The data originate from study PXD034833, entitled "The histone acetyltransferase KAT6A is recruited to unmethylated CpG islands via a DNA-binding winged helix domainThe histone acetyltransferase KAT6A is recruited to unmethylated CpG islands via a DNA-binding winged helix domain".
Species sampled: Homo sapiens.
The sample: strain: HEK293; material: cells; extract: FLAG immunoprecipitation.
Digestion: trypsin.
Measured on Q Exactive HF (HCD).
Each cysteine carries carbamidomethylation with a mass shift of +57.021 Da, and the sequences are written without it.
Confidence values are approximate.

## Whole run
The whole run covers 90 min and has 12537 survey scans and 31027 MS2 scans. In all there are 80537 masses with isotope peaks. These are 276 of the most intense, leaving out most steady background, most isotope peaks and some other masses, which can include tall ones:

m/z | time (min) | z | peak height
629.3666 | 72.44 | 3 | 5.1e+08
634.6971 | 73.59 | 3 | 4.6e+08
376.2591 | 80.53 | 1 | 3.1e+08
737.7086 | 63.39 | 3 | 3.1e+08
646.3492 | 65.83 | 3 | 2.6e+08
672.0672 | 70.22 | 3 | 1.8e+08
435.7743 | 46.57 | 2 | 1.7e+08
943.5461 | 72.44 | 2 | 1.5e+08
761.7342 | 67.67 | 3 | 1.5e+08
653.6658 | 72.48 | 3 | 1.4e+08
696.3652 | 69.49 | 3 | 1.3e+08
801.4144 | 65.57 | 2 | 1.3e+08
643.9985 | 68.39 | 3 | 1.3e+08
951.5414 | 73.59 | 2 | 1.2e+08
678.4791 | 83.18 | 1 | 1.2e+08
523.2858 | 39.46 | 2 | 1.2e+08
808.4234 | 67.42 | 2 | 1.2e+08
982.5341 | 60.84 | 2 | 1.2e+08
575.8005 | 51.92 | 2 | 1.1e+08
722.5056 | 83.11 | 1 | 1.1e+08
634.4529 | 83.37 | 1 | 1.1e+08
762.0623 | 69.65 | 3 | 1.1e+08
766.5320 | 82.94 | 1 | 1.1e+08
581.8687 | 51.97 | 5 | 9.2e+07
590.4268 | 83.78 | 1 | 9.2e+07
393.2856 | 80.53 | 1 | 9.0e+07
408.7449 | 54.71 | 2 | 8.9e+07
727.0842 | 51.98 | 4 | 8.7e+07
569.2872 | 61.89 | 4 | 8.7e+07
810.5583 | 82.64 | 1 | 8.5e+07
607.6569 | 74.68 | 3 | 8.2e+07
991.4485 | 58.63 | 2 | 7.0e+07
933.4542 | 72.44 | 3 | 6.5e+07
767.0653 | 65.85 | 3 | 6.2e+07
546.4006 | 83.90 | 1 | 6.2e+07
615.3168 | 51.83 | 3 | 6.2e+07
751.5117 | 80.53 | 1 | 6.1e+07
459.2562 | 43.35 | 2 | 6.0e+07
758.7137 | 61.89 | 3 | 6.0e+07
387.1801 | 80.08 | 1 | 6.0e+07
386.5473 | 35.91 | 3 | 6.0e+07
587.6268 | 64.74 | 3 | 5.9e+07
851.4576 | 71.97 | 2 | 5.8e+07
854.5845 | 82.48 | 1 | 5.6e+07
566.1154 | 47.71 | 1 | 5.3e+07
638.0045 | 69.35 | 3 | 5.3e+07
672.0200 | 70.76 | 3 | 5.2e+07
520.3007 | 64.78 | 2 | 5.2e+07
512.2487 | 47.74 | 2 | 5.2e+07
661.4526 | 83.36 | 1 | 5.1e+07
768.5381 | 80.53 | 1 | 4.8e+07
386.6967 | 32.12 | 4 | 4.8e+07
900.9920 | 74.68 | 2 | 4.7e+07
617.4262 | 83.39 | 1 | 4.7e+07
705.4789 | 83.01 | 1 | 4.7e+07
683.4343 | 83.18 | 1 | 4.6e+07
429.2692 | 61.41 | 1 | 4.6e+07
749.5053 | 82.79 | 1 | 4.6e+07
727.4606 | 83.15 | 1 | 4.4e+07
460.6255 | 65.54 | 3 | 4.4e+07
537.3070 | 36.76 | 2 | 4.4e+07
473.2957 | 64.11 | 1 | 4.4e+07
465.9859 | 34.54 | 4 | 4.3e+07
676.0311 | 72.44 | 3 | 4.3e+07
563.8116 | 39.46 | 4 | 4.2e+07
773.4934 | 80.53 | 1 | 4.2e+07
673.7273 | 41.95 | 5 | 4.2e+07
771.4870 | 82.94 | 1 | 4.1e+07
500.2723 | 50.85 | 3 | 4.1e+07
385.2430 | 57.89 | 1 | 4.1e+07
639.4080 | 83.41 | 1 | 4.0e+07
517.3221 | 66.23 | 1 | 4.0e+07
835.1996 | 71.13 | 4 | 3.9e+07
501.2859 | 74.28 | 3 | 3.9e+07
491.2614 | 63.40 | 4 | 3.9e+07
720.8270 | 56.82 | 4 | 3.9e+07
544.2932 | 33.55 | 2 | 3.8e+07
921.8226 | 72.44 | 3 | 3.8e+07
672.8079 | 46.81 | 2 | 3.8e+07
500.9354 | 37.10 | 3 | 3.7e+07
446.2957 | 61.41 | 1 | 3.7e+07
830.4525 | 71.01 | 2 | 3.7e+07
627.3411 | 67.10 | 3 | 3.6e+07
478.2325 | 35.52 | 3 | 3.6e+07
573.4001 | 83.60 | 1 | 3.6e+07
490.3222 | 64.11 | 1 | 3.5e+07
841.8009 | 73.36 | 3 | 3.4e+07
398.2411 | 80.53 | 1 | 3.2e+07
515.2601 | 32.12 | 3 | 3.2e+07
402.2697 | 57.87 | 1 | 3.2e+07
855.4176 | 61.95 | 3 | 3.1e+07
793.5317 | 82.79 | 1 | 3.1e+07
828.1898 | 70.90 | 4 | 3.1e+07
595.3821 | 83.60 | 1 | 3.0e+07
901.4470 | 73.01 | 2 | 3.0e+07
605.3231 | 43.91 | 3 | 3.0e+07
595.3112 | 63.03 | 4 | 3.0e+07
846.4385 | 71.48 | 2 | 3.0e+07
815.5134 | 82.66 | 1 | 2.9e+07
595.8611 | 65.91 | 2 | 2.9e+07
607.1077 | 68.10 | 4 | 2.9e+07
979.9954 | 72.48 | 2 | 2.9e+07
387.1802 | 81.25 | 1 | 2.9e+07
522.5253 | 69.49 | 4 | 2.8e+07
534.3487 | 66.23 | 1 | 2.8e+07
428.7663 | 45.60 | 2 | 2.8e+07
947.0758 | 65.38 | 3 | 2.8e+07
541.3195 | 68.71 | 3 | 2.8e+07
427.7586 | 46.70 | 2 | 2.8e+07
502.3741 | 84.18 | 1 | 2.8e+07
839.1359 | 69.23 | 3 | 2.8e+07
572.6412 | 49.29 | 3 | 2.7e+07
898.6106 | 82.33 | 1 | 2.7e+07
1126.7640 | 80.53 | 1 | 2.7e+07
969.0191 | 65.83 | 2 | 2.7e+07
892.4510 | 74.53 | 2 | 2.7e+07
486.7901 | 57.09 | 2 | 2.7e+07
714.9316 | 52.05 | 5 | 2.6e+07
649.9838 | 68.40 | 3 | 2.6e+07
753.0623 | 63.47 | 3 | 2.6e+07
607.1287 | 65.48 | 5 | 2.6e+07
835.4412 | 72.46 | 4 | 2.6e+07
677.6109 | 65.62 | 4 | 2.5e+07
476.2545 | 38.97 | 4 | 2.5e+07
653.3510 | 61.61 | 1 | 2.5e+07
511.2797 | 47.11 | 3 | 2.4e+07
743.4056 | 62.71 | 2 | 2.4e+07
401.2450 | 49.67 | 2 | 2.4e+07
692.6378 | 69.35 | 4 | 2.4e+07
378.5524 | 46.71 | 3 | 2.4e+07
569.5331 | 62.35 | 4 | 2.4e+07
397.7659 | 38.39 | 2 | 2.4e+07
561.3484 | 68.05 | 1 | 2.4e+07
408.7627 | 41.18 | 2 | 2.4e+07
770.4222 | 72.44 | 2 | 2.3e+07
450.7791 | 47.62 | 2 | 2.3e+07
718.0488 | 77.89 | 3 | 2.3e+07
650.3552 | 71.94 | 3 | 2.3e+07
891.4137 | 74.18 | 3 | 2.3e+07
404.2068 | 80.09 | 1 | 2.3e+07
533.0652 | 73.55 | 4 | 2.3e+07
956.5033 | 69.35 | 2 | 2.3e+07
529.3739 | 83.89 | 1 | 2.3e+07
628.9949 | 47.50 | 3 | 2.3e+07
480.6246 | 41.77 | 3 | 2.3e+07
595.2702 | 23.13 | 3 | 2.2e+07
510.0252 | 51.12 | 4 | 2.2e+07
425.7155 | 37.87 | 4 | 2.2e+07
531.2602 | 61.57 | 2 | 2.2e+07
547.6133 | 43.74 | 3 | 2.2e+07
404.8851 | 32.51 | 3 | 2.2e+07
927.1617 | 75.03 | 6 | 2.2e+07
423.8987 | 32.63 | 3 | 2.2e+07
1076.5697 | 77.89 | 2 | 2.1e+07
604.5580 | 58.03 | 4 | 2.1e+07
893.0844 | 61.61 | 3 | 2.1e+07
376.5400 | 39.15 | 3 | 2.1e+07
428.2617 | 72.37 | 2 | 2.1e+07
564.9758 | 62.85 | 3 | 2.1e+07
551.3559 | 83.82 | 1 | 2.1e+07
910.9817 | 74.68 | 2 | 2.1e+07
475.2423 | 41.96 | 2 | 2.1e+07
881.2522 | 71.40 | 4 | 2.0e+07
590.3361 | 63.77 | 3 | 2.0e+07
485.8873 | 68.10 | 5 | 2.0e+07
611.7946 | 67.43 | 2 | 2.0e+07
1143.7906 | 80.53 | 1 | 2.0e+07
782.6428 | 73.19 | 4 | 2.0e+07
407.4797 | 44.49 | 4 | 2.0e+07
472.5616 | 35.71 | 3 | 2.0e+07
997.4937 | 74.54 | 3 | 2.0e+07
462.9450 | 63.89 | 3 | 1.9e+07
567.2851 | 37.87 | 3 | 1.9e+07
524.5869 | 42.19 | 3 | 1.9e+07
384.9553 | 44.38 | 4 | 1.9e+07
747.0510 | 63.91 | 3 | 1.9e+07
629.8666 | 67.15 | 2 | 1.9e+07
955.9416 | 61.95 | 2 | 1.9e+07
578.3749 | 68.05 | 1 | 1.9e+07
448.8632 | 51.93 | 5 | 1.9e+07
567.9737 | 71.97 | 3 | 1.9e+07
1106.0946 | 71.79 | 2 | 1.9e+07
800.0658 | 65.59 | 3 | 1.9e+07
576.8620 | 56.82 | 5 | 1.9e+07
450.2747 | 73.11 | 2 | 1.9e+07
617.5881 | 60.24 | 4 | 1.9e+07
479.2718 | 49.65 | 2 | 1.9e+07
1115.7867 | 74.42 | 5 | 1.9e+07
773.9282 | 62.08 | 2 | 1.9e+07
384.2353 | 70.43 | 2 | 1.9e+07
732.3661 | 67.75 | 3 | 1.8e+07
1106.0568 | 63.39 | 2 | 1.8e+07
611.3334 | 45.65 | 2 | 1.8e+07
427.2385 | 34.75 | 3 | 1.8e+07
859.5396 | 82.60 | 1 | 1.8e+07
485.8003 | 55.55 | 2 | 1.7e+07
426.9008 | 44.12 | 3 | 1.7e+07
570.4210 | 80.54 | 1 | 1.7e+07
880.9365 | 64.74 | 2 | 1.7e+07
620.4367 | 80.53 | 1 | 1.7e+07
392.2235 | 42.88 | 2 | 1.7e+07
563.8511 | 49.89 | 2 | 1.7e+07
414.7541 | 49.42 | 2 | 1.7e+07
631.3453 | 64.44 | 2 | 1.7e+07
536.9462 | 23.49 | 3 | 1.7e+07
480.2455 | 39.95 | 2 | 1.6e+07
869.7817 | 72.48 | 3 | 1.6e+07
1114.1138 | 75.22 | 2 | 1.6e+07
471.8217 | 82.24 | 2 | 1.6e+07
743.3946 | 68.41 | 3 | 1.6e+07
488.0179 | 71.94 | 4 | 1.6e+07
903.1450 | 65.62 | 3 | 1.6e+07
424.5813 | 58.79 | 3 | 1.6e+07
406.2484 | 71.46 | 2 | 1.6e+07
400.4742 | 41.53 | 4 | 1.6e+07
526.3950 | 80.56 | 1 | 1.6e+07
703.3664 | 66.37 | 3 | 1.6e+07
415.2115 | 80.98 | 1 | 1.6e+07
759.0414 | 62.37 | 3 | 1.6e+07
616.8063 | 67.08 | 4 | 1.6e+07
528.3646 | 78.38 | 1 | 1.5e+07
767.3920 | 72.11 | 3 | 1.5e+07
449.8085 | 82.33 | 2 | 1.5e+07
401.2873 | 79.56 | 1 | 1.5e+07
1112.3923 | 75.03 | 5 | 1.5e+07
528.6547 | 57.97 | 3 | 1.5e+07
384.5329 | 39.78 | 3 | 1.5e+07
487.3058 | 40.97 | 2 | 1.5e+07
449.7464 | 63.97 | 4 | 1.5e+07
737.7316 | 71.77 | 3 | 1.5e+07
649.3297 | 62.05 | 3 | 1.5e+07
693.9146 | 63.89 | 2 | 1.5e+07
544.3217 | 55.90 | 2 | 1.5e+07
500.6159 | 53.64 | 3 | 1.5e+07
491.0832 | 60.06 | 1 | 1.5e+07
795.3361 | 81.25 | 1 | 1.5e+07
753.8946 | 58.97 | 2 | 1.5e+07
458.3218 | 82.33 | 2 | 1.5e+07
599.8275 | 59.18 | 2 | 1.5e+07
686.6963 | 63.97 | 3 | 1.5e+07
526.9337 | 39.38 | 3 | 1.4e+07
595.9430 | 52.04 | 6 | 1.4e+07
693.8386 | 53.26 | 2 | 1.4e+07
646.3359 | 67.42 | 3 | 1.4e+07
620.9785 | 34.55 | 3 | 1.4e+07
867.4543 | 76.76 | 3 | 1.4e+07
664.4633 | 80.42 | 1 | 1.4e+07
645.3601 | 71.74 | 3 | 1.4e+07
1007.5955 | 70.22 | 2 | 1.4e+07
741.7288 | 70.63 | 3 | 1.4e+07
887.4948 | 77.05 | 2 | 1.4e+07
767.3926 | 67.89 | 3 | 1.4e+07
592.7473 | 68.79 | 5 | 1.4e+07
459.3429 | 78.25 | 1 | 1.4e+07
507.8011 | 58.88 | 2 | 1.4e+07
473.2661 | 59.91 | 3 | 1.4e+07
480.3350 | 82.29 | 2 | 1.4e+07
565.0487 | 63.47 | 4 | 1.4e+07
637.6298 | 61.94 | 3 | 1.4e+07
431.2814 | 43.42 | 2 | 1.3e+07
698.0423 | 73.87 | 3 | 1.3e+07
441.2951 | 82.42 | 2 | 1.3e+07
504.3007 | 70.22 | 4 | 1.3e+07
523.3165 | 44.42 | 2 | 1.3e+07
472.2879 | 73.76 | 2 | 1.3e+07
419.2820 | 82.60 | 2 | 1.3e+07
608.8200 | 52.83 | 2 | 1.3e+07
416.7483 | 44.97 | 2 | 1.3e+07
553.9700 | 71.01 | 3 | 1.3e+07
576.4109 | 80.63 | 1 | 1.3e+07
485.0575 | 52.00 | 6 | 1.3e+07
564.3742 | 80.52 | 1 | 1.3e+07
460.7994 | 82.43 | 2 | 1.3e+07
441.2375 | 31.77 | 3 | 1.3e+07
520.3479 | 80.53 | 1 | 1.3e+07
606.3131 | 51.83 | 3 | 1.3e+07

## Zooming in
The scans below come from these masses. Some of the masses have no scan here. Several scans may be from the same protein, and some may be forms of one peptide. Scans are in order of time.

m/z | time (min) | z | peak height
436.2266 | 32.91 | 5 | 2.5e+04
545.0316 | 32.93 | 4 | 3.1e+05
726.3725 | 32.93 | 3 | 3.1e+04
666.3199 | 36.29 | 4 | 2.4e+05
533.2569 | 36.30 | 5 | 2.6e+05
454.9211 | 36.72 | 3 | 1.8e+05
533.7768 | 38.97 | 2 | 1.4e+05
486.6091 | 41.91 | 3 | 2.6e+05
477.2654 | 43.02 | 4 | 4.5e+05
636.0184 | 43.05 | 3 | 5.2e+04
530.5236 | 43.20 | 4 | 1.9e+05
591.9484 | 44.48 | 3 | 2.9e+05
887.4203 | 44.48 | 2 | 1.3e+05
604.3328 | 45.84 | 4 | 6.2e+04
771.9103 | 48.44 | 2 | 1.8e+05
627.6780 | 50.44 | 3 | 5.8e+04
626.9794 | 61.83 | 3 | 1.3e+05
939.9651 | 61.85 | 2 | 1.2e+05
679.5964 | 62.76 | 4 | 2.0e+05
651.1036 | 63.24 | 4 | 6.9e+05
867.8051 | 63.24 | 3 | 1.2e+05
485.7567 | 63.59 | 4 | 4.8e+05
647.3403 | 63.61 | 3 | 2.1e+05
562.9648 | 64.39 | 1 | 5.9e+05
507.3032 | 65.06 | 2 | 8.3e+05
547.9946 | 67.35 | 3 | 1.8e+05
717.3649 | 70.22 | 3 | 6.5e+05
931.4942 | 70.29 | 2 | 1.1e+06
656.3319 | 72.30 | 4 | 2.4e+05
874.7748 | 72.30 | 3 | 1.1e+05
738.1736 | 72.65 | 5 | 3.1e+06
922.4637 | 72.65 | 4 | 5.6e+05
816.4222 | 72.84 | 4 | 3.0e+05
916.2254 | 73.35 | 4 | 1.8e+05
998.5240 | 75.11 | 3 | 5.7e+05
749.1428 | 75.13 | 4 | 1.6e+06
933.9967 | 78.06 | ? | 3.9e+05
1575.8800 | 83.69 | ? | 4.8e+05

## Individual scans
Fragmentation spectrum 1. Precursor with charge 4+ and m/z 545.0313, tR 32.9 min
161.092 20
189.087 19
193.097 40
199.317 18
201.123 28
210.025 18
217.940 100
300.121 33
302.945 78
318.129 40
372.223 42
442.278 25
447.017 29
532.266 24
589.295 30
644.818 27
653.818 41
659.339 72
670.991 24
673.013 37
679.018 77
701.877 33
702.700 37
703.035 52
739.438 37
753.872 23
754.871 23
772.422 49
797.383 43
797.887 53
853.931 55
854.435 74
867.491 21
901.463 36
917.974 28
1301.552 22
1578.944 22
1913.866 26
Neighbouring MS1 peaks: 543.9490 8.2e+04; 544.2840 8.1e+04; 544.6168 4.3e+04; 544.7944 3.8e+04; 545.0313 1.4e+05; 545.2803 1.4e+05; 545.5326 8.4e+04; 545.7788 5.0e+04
Call: AAAEKLSSLENSSNKNEKEK
Match confidence: 0.99
Annotation:
ion	m/z
y18^3	679.018
y15^2 13C	854.435
y15^2	853.931
y14^2 13C	797.887
y19^3 13C	703.035
y14^2	797.383
y11^2	653.818
y19^3	702.700
y10^2	589.295
y16^2	917.974
b13^2	644.818
y9^2	532.266
y13^2	753.872

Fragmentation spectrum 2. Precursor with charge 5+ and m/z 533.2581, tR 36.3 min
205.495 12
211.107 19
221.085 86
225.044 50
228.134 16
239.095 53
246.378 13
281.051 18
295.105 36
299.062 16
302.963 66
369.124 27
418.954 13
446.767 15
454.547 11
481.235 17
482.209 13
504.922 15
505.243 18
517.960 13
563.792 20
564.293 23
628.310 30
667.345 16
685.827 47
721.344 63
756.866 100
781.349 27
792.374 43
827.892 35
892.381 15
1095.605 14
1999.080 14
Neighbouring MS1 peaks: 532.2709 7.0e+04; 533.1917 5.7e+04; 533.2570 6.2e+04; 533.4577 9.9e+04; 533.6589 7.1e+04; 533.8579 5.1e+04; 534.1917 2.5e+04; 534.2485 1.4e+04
Call: VQADIHDTQAAAADEHRTGSTQSPR
Match confidence: 0.90
Annotation:
ion	m/z
y14^2	756.866
y13^2	721.344
y12^2	685.827
y15^2	792.374
y16^2	827.892
y11^2	628.310
y10^2 13C	564.293
y10^2	563.792
b2-17	211.107
y13^3	481.235
b2	228.134

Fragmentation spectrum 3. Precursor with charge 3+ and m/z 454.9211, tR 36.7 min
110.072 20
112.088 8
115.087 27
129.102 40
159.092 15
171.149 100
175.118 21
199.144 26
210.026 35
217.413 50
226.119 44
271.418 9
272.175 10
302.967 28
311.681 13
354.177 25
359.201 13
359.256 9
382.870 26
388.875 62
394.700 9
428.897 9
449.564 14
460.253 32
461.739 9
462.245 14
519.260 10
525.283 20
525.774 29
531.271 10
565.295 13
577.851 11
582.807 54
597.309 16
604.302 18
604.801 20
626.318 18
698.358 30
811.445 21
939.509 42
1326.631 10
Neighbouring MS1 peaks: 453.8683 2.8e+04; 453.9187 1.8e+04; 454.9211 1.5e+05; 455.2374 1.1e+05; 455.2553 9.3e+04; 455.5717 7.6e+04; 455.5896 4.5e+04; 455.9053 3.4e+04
Call: VVPQQITHTSPR
Match confidence: 0.99
Annotation:
ion	m/z
a2	171.149
y10^3	388.875
y10^2	582.807
internal PQ	226.119
y8	939.509
y4	460.253
y6	698.358
y9-17^2	525.774
b2	199.144
internal PQQ	354.177
y7	811.445
y1	175.118
immonium H	110.072
y9-18^2	525.283
y5	597.309
y3	359.201
y2	272.175
y8-17^2	461.739
immonium R-17	112.088

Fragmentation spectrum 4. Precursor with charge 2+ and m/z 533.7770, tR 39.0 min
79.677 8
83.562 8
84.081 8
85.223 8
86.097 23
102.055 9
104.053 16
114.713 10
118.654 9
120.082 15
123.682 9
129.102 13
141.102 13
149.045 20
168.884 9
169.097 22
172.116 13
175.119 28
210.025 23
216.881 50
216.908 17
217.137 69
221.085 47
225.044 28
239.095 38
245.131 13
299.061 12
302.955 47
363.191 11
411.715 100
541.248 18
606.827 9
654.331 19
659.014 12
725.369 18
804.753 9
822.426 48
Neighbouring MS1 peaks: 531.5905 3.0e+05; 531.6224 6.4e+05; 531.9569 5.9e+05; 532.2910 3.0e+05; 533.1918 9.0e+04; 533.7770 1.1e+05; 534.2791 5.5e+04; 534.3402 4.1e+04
Call: MLPALNHDR
Match confidence: 0.99
Annotation:
ion	m/z
y7^2	411.715
a2	217.137
y7	822.426
y1	175.119
immonium L/I	86.097
internal PA	169.097
y5	654.331
y6	725.369
y4	541.248
immonium M	104.053
b2	245.131
internal PA-28	141.102
y6^2	363.191

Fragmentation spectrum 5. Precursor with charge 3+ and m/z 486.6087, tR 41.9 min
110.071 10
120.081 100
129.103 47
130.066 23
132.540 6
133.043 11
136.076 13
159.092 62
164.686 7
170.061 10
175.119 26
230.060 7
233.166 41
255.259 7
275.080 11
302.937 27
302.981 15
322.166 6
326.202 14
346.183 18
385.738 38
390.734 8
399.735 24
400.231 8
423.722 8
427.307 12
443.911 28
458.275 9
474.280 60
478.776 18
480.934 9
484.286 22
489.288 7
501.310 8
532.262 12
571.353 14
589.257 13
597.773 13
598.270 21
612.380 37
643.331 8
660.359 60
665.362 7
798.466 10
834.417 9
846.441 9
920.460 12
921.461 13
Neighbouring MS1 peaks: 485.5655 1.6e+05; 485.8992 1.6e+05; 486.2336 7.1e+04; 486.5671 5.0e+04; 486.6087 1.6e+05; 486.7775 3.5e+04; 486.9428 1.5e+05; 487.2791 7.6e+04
Call: LRVDKWWGNRK
Match confidence: 0.90
Annotation:
ion	m/z
immonium W	159.092
y5	660.359
y4	474.280
y1-18	129.103
b5	612.380
b6^2	399.735
b4	484.286
b6	798.466
y6	846.441
precursor-17^3	480.934
y5-17	643.331
y6^2	423.722
y3-17	400.231
b6-18^2	390.734
y5-17^2	322.166

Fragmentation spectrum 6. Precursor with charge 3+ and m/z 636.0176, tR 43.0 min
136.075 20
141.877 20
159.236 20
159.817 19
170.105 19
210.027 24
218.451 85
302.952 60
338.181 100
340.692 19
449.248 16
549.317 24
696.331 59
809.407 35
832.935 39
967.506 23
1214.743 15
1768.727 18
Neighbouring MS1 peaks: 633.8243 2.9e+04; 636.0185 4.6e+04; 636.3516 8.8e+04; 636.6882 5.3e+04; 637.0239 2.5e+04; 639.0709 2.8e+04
Call: IKKDEKQNLLSVGDYR
Match confidence: 0.90
Annotation:
ion	m/z
y2	338.181
y6	696.331
y14^2	832.935
y7	809.407
b9^2	549.317
b8-17	967.506
immonium Y	136.075

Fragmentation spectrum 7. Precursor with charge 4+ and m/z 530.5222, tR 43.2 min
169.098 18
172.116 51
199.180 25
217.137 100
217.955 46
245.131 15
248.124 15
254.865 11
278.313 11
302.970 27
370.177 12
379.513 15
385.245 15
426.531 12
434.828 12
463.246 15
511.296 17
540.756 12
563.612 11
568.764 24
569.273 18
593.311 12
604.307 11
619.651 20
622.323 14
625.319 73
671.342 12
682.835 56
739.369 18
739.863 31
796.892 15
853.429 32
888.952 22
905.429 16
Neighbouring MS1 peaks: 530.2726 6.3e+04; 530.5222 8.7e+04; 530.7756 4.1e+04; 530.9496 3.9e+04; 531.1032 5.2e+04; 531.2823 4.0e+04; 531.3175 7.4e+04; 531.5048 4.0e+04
Call: MLPALNHDRTACVQGGLHK at M+1
Match confidence: 0.90
Annotation:
ion	m/z
a2	217.137
y17^3	625.319
y15^2	853.429
y13^2	739.863
y16^2	888.952
internal PA	169.098
y5	511.296
y14^2	796.892
b2	245.131
y6-17	622.323
y12^2	671.342

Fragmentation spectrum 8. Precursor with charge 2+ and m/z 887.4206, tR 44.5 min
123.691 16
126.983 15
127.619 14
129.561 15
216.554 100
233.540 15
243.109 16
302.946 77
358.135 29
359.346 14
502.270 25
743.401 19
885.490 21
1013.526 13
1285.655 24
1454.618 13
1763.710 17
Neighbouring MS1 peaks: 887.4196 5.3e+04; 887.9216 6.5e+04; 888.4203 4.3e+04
Call: NQDMSGQQAAQLAQQR
Match confidence: 0.90
Annotation:
ion	m/z
b3	358.135
y4	502.270
y12	1285.655
y8	885.490
y6	743.401
b2	243.109
b14-17	1454.618

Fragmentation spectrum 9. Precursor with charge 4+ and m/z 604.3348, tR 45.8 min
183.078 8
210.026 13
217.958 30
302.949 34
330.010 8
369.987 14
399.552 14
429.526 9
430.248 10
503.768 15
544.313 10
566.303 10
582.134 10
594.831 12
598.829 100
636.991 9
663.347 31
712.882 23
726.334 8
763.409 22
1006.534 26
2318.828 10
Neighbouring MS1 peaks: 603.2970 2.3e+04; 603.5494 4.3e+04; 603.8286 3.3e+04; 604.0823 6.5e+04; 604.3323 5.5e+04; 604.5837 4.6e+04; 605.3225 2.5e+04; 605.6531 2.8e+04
Call: GSMKKIEITVEPSQRPGTAINR at M+2
Match confidence: 0.60
Annotation:
ion	m/z
y11^2	598.829
y12^2	663.347
y13^2	712.882
y14^2	763.409
y11^3	399.552
internal PSQRP	566.303
b10^2	544.313

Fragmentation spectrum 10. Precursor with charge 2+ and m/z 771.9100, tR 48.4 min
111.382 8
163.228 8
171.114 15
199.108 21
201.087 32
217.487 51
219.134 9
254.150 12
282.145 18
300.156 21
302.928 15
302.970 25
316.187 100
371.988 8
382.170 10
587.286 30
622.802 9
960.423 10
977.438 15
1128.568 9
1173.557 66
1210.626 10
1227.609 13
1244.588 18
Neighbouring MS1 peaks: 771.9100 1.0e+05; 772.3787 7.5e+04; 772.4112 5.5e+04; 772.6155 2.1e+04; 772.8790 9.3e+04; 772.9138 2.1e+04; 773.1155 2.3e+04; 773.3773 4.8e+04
Call: EAAQKAVNSATGVPTV
Match confidence: 0.90
Annotation:
ion	m/z
y3	316.187
b2	201.087
internal GVP	254.150
b4-18	382.170
y2	219.134
b12	1128.568

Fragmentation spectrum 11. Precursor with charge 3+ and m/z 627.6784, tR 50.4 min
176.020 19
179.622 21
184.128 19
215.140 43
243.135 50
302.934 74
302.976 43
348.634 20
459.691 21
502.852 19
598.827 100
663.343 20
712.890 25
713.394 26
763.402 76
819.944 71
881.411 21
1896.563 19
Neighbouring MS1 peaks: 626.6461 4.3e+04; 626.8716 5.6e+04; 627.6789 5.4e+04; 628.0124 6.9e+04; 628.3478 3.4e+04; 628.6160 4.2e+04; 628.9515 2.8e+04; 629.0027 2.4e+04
Call: IEITVEPSQRPGTAINR
Match confidence: 0.90
Annotation:
ion	m/z
y11^2	598.827
y14^2	763.402
y15^2	819.944
b2	243.135
a2	215.140
y13^2 13C	713.394
y13^2	712.890
y12^2	663.343

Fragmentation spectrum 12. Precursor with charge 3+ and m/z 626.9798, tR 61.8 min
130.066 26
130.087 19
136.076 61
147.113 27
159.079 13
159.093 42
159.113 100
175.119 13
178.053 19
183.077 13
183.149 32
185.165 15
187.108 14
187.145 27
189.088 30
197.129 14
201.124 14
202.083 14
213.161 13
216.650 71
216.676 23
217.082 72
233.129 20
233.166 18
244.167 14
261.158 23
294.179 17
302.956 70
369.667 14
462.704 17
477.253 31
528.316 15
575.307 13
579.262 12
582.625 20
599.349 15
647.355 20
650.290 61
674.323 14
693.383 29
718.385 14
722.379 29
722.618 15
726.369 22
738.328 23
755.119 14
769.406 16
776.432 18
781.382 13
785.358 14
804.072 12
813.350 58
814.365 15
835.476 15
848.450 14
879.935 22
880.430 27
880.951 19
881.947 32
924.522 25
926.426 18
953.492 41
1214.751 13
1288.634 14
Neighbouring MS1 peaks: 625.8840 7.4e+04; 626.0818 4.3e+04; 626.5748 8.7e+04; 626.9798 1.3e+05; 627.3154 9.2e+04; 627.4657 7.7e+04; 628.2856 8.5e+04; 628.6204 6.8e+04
Call: [-17.0265]-QGSHSVAYLPYTASSLSK
Match confidence: 0.90
Annotation:
ion	m/z
immonium Y	136.076
b7	650.290
b8	813.350
y9	953.492
y9^2	477.253
y7	693.383
y1	147.113
y1-17	130.087
b9	926.426
a8	785.358
y6-17	575.307
b6	579.262

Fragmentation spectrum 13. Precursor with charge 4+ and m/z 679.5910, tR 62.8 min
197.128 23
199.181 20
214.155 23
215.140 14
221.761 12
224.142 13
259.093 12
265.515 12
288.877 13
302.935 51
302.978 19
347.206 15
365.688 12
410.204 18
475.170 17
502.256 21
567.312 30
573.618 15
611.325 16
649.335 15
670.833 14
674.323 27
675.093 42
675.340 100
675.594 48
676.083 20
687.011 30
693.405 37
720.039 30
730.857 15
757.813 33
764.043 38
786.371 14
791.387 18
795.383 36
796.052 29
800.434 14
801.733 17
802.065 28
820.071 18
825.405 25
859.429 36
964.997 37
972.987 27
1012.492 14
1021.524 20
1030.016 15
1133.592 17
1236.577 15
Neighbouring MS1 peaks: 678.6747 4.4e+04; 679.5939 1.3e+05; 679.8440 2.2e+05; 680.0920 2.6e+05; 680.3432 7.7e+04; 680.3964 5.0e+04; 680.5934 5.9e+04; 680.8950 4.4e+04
Call: QLANMVNNLKEISQEAREGTQGER
Match confidence: 0.90
Annotation:
ion	m/z
precursor-17^4	675.340
precursor-17^4 13C	675.594
precursor-18^4	675.093
y15^2	859.429
y14^2	795.383
y18^3	687.011
y19^3	720.039
y21^3 13C	802.065
y12^2	674.323
y17^2	972.987
y22^3	825.405
a2	214.155
y9^2	502.256
b4-17	410.204
y21^3	801.733
y18^2	1030.016
y13^2	730.857
y14-18^2	786.371
b2-18	224.142

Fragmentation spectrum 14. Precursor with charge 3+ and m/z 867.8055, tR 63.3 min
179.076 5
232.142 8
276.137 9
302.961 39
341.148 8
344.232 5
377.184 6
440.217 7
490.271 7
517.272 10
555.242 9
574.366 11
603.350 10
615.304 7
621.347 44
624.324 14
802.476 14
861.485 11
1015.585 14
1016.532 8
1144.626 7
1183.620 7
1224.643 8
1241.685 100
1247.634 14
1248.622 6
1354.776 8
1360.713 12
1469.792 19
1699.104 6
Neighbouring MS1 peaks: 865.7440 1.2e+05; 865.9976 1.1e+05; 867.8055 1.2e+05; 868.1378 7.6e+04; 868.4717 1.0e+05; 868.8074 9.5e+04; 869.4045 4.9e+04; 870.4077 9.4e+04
Call: M[+15.9949]KTILSNQTVDIPENVDITLKGR
Match confidence: 0.99
Annotation:
ion	m/z
y11	1241.685
y11^2	621.347
y13	1469.792
y9	1015.585
y7	802.476
b11^2	624.324
b11	1247.634
b12	1360.713
y5	574.366
b5	603.350
b9^2	517.272
internal PENVD	555.242
b2	276.137
internal PEN	341.148
y2	232.142
y12	1354.776
y11-17	1224.643
b11-18^2	615.304
y10	1144.626
b4	490.271
internal PENV	440.217
b3	377.184
y6^2	344.232

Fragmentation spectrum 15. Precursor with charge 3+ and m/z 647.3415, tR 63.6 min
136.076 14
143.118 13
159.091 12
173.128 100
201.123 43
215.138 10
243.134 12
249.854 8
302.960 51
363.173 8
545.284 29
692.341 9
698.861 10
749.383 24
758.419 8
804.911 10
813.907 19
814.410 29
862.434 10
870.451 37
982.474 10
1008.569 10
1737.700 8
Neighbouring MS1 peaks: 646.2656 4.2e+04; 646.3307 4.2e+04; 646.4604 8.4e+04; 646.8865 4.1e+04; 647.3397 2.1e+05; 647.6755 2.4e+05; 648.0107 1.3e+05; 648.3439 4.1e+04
Call: SIIETMEQHLKQFHAK
Match confidence: 0.90
Annotation:
ion	m/z
a2	173.128
b2	201.123
y14^2	870.451
y13^2 13C	814.410
y12^2	749.383
y13^2	813.907
internal IE	243.134
y11^2	698.861
y13-18^2	804.911
internal IE-28	215.138
y8	1008.569
y6	758.419

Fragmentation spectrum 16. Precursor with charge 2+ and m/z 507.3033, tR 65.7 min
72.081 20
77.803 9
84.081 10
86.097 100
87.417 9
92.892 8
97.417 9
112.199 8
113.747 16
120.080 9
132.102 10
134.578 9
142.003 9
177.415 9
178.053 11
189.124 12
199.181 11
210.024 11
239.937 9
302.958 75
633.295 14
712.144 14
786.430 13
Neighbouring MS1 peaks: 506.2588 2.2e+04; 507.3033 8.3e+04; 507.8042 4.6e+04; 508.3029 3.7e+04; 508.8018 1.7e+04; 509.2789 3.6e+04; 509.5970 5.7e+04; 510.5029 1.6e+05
Call: LVAASQAALGL
Match confidence: 0.60
Annotation:
ion	m/z
immonium L/I	86.097
immonium V	72.081
y2	189.124
y1	132.102

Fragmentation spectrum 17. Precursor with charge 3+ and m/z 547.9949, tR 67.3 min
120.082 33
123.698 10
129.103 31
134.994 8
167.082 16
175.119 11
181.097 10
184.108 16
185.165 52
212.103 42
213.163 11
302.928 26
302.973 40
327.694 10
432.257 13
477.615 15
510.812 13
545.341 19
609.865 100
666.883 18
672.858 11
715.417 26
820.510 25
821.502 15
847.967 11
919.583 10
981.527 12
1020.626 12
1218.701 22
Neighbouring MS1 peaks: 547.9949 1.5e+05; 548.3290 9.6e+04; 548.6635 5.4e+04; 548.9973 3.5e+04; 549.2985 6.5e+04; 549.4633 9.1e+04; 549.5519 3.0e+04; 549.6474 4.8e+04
Call: VIPNPTTVFKITVGR
Match confidence: 0.99
Annotation:
ion	m/z
y11^2	609.865
a2	185.165
internal PN	212.103
immonium F	120.082
y13^2	715.417
y7	820.510
y11	1218.701
y5	545.341
y12^2	666.883
internal PN-28	184.108
y4	432.257
y9^2	510.812
y9	1020.626
y1	175.119
b2	213.163
y8	919.583

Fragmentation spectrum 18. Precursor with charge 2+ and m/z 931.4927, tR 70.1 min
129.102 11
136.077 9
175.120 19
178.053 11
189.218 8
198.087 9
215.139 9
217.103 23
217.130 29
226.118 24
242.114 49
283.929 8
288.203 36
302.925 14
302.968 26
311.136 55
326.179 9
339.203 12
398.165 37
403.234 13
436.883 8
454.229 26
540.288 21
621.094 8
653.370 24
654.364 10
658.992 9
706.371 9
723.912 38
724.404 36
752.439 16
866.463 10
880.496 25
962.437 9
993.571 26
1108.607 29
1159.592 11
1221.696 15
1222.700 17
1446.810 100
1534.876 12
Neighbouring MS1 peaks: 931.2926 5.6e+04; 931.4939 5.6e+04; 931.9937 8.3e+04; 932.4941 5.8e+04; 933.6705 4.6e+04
Call: [+42.0106]-AQSSPQLDIQVLHDLR
Match confidence: 0.99
Annotation:
ion	m/z
y12	1446.810
b3-18	311.136
b2	242.114
y12^2	723.912
b4-18	398.165
y2	288.203
y9	1108.607
y8	993.571
internal PQLD	454.229
y7	880.496
internal PQ	226.118
y5	653.370
y4	540.288
y1	175.120
y10 13C	1222.700
y6	752.439
y10	1221.696
y3	403.234
internal PQL	339.203
y15-17^2	866.463

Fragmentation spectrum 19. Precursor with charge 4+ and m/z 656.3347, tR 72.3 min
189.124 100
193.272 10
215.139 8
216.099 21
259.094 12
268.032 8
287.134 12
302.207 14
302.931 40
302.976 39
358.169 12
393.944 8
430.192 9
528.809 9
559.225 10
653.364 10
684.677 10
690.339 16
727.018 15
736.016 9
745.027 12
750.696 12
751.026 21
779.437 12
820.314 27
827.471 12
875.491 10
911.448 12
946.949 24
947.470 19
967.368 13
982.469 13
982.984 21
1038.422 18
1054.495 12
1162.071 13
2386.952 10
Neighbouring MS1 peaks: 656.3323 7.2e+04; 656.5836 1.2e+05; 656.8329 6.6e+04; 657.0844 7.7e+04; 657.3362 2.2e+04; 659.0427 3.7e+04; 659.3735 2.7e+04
Call: ADDKETCFAEEGKKLVAASQAALGL
Match confidence: 0.99
Annotation:
ion	m/z
y2	189.124
b7	820.314
b17^2	946.949
b21^3 13C	751.026
internal SQ	216.099
b9	1038.422
b20^3	727.018
y3	302.207
b18^2	982.469
b8	967.368
internal AASQ	358.169
b16^2	911.448
internal EE	259.094
b21^3	750.696
internal ASQ	287.134
b5	559.225
b4	430.192

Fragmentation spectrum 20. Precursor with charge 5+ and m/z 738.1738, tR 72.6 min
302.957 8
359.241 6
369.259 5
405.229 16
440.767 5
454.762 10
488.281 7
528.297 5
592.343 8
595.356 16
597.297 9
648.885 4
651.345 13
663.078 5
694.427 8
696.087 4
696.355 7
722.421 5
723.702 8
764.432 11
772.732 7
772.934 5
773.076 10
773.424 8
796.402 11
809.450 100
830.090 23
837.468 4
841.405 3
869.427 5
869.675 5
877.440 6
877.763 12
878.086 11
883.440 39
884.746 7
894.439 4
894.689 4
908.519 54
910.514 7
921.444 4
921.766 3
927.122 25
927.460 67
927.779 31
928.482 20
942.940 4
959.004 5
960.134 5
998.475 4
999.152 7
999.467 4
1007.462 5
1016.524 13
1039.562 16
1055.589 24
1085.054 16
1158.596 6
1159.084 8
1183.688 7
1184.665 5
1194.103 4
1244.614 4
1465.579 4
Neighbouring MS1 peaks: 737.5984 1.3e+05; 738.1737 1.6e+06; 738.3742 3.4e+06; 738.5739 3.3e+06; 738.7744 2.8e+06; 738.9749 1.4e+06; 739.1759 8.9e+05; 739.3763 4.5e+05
Call: LVRPEVDVMCTAFHDNEETFLKKYLYEIAR
Match confidence: 0.99
Annotation:
ion	m/z
b7	809.450
y22^3 13C	927.460
b8	908.519
y21^3	883.440
y22^3	927.122
y8	1055.589
y20^3	830.090
b9	1039.562
y17^2	1085.054
b5	595.356
b7^2	405.229
y16^2	1016.524
y5	651.345
b22^3	878.086
y19^3	796.402
y6	764.432
b8^2	454.762
y17^3	723.702
y9^2	592.343
b6	694.427
y18^3	772.732
y4	488.281
y9	1183.688
y18^2	1158.596
y3	359.241
y15^2	959.004
b3	369.259
y23^3	960.134
y8^2	528.297
y12^2	772.934
b17^2	1007.462
y11^2	722.421
y19^2	1194.103
y10^2	648.885
y24^3	998.475
y13^2	837.468
b16^2	942.940
y20^2	1244.614

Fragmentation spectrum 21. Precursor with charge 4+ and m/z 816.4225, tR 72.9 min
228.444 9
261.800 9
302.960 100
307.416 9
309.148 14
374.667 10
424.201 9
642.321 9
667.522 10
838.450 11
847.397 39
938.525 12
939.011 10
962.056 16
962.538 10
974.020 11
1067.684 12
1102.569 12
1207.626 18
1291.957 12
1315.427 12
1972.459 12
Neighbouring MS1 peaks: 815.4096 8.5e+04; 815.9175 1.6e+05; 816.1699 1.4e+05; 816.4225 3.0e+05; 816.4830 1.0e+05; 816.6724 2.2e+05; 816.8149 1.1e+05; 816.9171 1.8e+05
Call: HRDHAMVPLEEAAQEYQEKLQVALGELR at M+2
Match confidence: 0.60
Annotation:
ion	m/z
b7	847.397
y21^2	1207.626
b5^2	309.148
y14^2	838.450
b6^2	374.667
b7^2	424.201

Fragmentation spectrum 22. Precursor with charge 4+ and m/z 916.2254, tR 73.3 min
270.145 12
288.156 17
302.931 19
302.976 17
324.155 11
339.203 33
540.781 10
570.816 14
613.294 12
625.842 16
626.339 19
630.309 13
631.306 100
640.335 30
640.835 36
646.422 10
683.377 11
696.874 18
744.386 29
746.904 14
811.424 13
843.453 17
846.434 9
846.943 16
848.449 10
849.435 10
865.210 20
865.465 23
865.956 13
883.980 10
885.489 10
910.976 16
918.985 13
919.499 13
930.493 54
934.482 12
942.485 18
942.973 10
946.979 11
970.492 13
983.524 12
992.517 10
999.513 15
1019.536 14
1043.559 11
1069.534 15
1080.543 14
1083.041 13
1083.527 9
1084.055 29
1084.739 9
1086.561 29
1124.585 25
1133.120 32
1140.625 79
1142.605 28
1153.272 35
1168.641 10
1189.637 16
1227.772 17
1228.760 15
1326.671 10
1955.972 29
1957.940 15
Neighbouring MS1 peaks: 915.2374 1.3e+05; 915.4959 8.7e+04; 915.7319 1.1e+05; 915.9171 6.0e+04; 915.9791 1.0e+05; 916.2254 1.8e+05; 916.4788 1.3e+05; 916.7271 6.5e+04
Call: ATTENLLNLVDQEERSAAPEPIQPISVIPGSGGEK at M+2
Match confidence: 0.90
Annotation:
ion	m/z
y7	631.306
y12	1140.625
y10	930.493
internal PIQ	339.203
b18	1955.972
y8	744.386
y31^3	1086.561
y13-17^2	626.339
y9	843.453
y13-18^2	625.842
y12^2	570.816
b6	630.309
b20-17^2	1083.041
b6-17	613.294
internal PEP	324.155
y11	1043.559
b17^2	942.973

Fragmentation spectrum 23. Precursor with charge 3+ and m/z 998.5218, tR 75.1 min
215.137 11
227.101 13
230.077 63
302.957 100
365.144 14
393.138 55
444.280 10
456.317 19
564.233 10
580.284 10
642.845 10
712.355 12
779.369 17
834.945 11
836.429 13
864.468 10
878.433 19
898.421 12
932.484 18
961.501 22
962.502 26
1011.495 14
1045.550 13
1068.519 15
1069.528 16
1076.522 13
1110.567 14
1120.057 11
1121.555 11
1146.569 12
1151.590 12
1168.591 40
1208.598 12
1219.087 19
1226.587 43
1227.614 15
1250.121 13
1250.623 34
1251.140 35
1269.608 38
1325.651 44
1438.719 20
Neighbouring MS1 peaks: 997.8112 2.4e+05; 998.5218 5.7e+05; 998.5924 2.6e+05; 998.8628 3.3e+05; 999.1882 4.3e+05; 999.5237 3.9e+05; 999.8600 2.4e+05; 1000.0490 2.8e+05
Call: TLKLTTPTYGDLNHLVSATM[+15.9949]SGVTTSLR
Match confidence: 0.90
Annotation:
ion	m/z
internal TM[+15.9949]SG	393.138
y13	1325.651
y12	1226.587
y22^2	1168.591
y24^2	1269.608
b24-17^2	1251.140
b24-18^2	1250.623
y14	1438.719
y23^2	1219.087
b4	456.317
y20^2	1069.528
y10	1068.519
y16-18^2	836.429
y12-18	1208.598
y21^2	1120.057
y11-18	1121.555
b2	215.137
b15^2	834.945
internal KLTT	444.280

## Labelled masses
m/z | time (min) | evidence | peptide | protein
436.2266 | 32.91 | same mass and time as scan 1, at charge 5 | AAAEKLSSLENSSNKNEKEK | TET2
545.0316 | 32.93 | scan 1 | AAAEKLSSLENSSNKNEKEK | TET2
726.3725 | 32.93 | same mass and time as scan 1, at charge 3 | AAAEKLSSLENSSNKNEKEK | TET2
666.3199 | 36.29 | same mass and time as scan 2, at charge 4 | VQADIHDTQAAAADEHRTGSTQSPR | TAB3
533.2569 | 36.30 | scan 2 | VQADIHDTQAAAADEHRTGSTQSPR | TAB3
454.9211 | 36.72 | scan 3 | VVPQQITHTSPR | SAP130
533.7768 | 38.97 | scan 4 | MLPALNHDR | TET2
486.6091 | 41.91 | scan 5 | LRVDKWWGNRK | RPL9
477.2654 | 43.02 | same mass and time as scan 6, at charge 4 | IKKDEKQNLLSVGDYR | SMARCA5
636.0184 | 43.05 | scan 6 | IKKDEKQNLLSVGDYR | SMARCA5
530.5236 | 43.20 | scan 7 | MLPALNHDRTACVQGGLHK at M+1 | TET2
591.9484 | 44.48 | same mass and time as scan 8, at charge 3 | NQDMSGQQAAQLAQQR | TET2
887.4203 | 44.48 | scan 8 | NQDMSGQQAAQLAQQR | TET2
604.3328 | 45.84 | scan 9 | GSMKKIEITVEPSQRPGTAINR at M+2 (uncertain) | TAB3, if the peptide is right
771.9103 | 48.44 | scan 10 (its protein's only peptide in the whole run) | EAAQKAVNSATGVPTV | PABPC1 (rests on one peptide)
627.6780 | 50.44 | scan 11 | IEITVEPSQRPGTAINR | TAB3
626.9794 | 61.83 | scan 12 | [-17.0265]-QGSHSVAYLPYTASSLSK | TAB3
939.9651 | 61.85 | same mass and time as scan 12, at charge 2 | [-17.0265]-QGSHSVAYLPYTASSLSK | TAB3
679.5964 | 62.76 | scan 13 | QLANMVNNLKEISQEAREGTQGER | TRIM21
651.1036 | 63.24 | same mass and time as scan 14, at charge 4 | M[+15.9949]KTILSNQTVDIPENVDITLKGR | RPL9
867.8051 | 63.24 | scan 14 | M[+15.9949]KTILSNQTVDIPENVDITLKGR | RPL9
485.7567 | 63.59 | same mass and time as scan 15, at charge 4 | SIIETMEQHLKQFHAK | TET2
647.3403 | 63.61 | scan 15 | SIIETMEQHLKQFHAK | TET2
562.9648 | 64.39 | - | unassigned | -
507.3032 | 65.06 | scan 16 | LVAASQAALGL (uncertain) | ALB, if the peptide is right
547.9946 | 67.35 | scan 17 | VIPNPTTVFKITVGR | TAB3
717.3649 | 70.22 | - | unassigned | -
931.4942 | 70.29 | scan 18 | [+42.0106]-AQSSPQLDIQVLHDLR | TAB3
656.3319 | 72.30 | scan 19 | ADDKETCFAEEGKKLVAASQAALGL | ALB
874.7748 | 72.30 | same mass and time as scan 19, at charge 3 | ADDKETCFAEEGKKLVAASQAALGL | ALB
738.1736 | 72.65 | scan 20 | LVRPEVDVMCTAFHDNEETFLKKYLYEIAR | ALB
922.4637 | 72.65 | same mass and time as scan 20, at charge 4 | LVRPEVDVMCTAFHDNEETFLKKYLYEIAR | ALB
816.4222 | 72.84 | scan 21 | HRDHAMVPLEEAAQEYQEKLQVALGELR at M+2 (uncertain) | TRIM21, if the peptide is right
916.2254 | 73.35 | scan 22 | ATTENLLNLVDQEERSAAPEPIQPISVIPGSGGEK at M+2 | TAB3
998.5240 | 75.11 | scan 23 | TLKLTTPTYGDLNHLVSATM[+15.9949]SGVTTSLR | TUBB6
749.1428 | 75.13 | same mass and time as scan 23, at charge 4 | TLKLTTPTYGDLNHLVSATM[+15.9949]SGVTTSLR | TUBB6
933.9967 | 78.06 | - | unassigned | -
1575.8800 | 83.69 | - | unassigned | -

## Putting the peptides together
- Scans 1, 4, 7, 8 and 15: 5 peptides of Methylcytosine dioxygenase TET2 (TET2, Q6N021). These scans cover residues 903-918, 1023-1038, 1474-1493 and 1800-1818 of its 2002 residues.
- Scans 2, 11, 12, 17, 18 and 22: 6 peptides of TGF-beta-activated kinase 1 and MAP3K7-binding protein 3 (TAB3, Q8N5C8). These scans cover residues 2-17, 343-360, 366-382, 447-496 and 650-674 of its 712 residues. Scan 9 may belong here too.
- Scans 5 and 14: 2 peptides of Large ribosomal subunit protein uL6 (RPL9, P32969). These scans cover residues 1-23 and 55-65 of its 192 residues.
- Scans 19 and 20: 2 peptides of Albumin (ALB, P02768). These scans cover residues 139-168 and 585-609 of its 609 residues. Scan 16 may belong here too.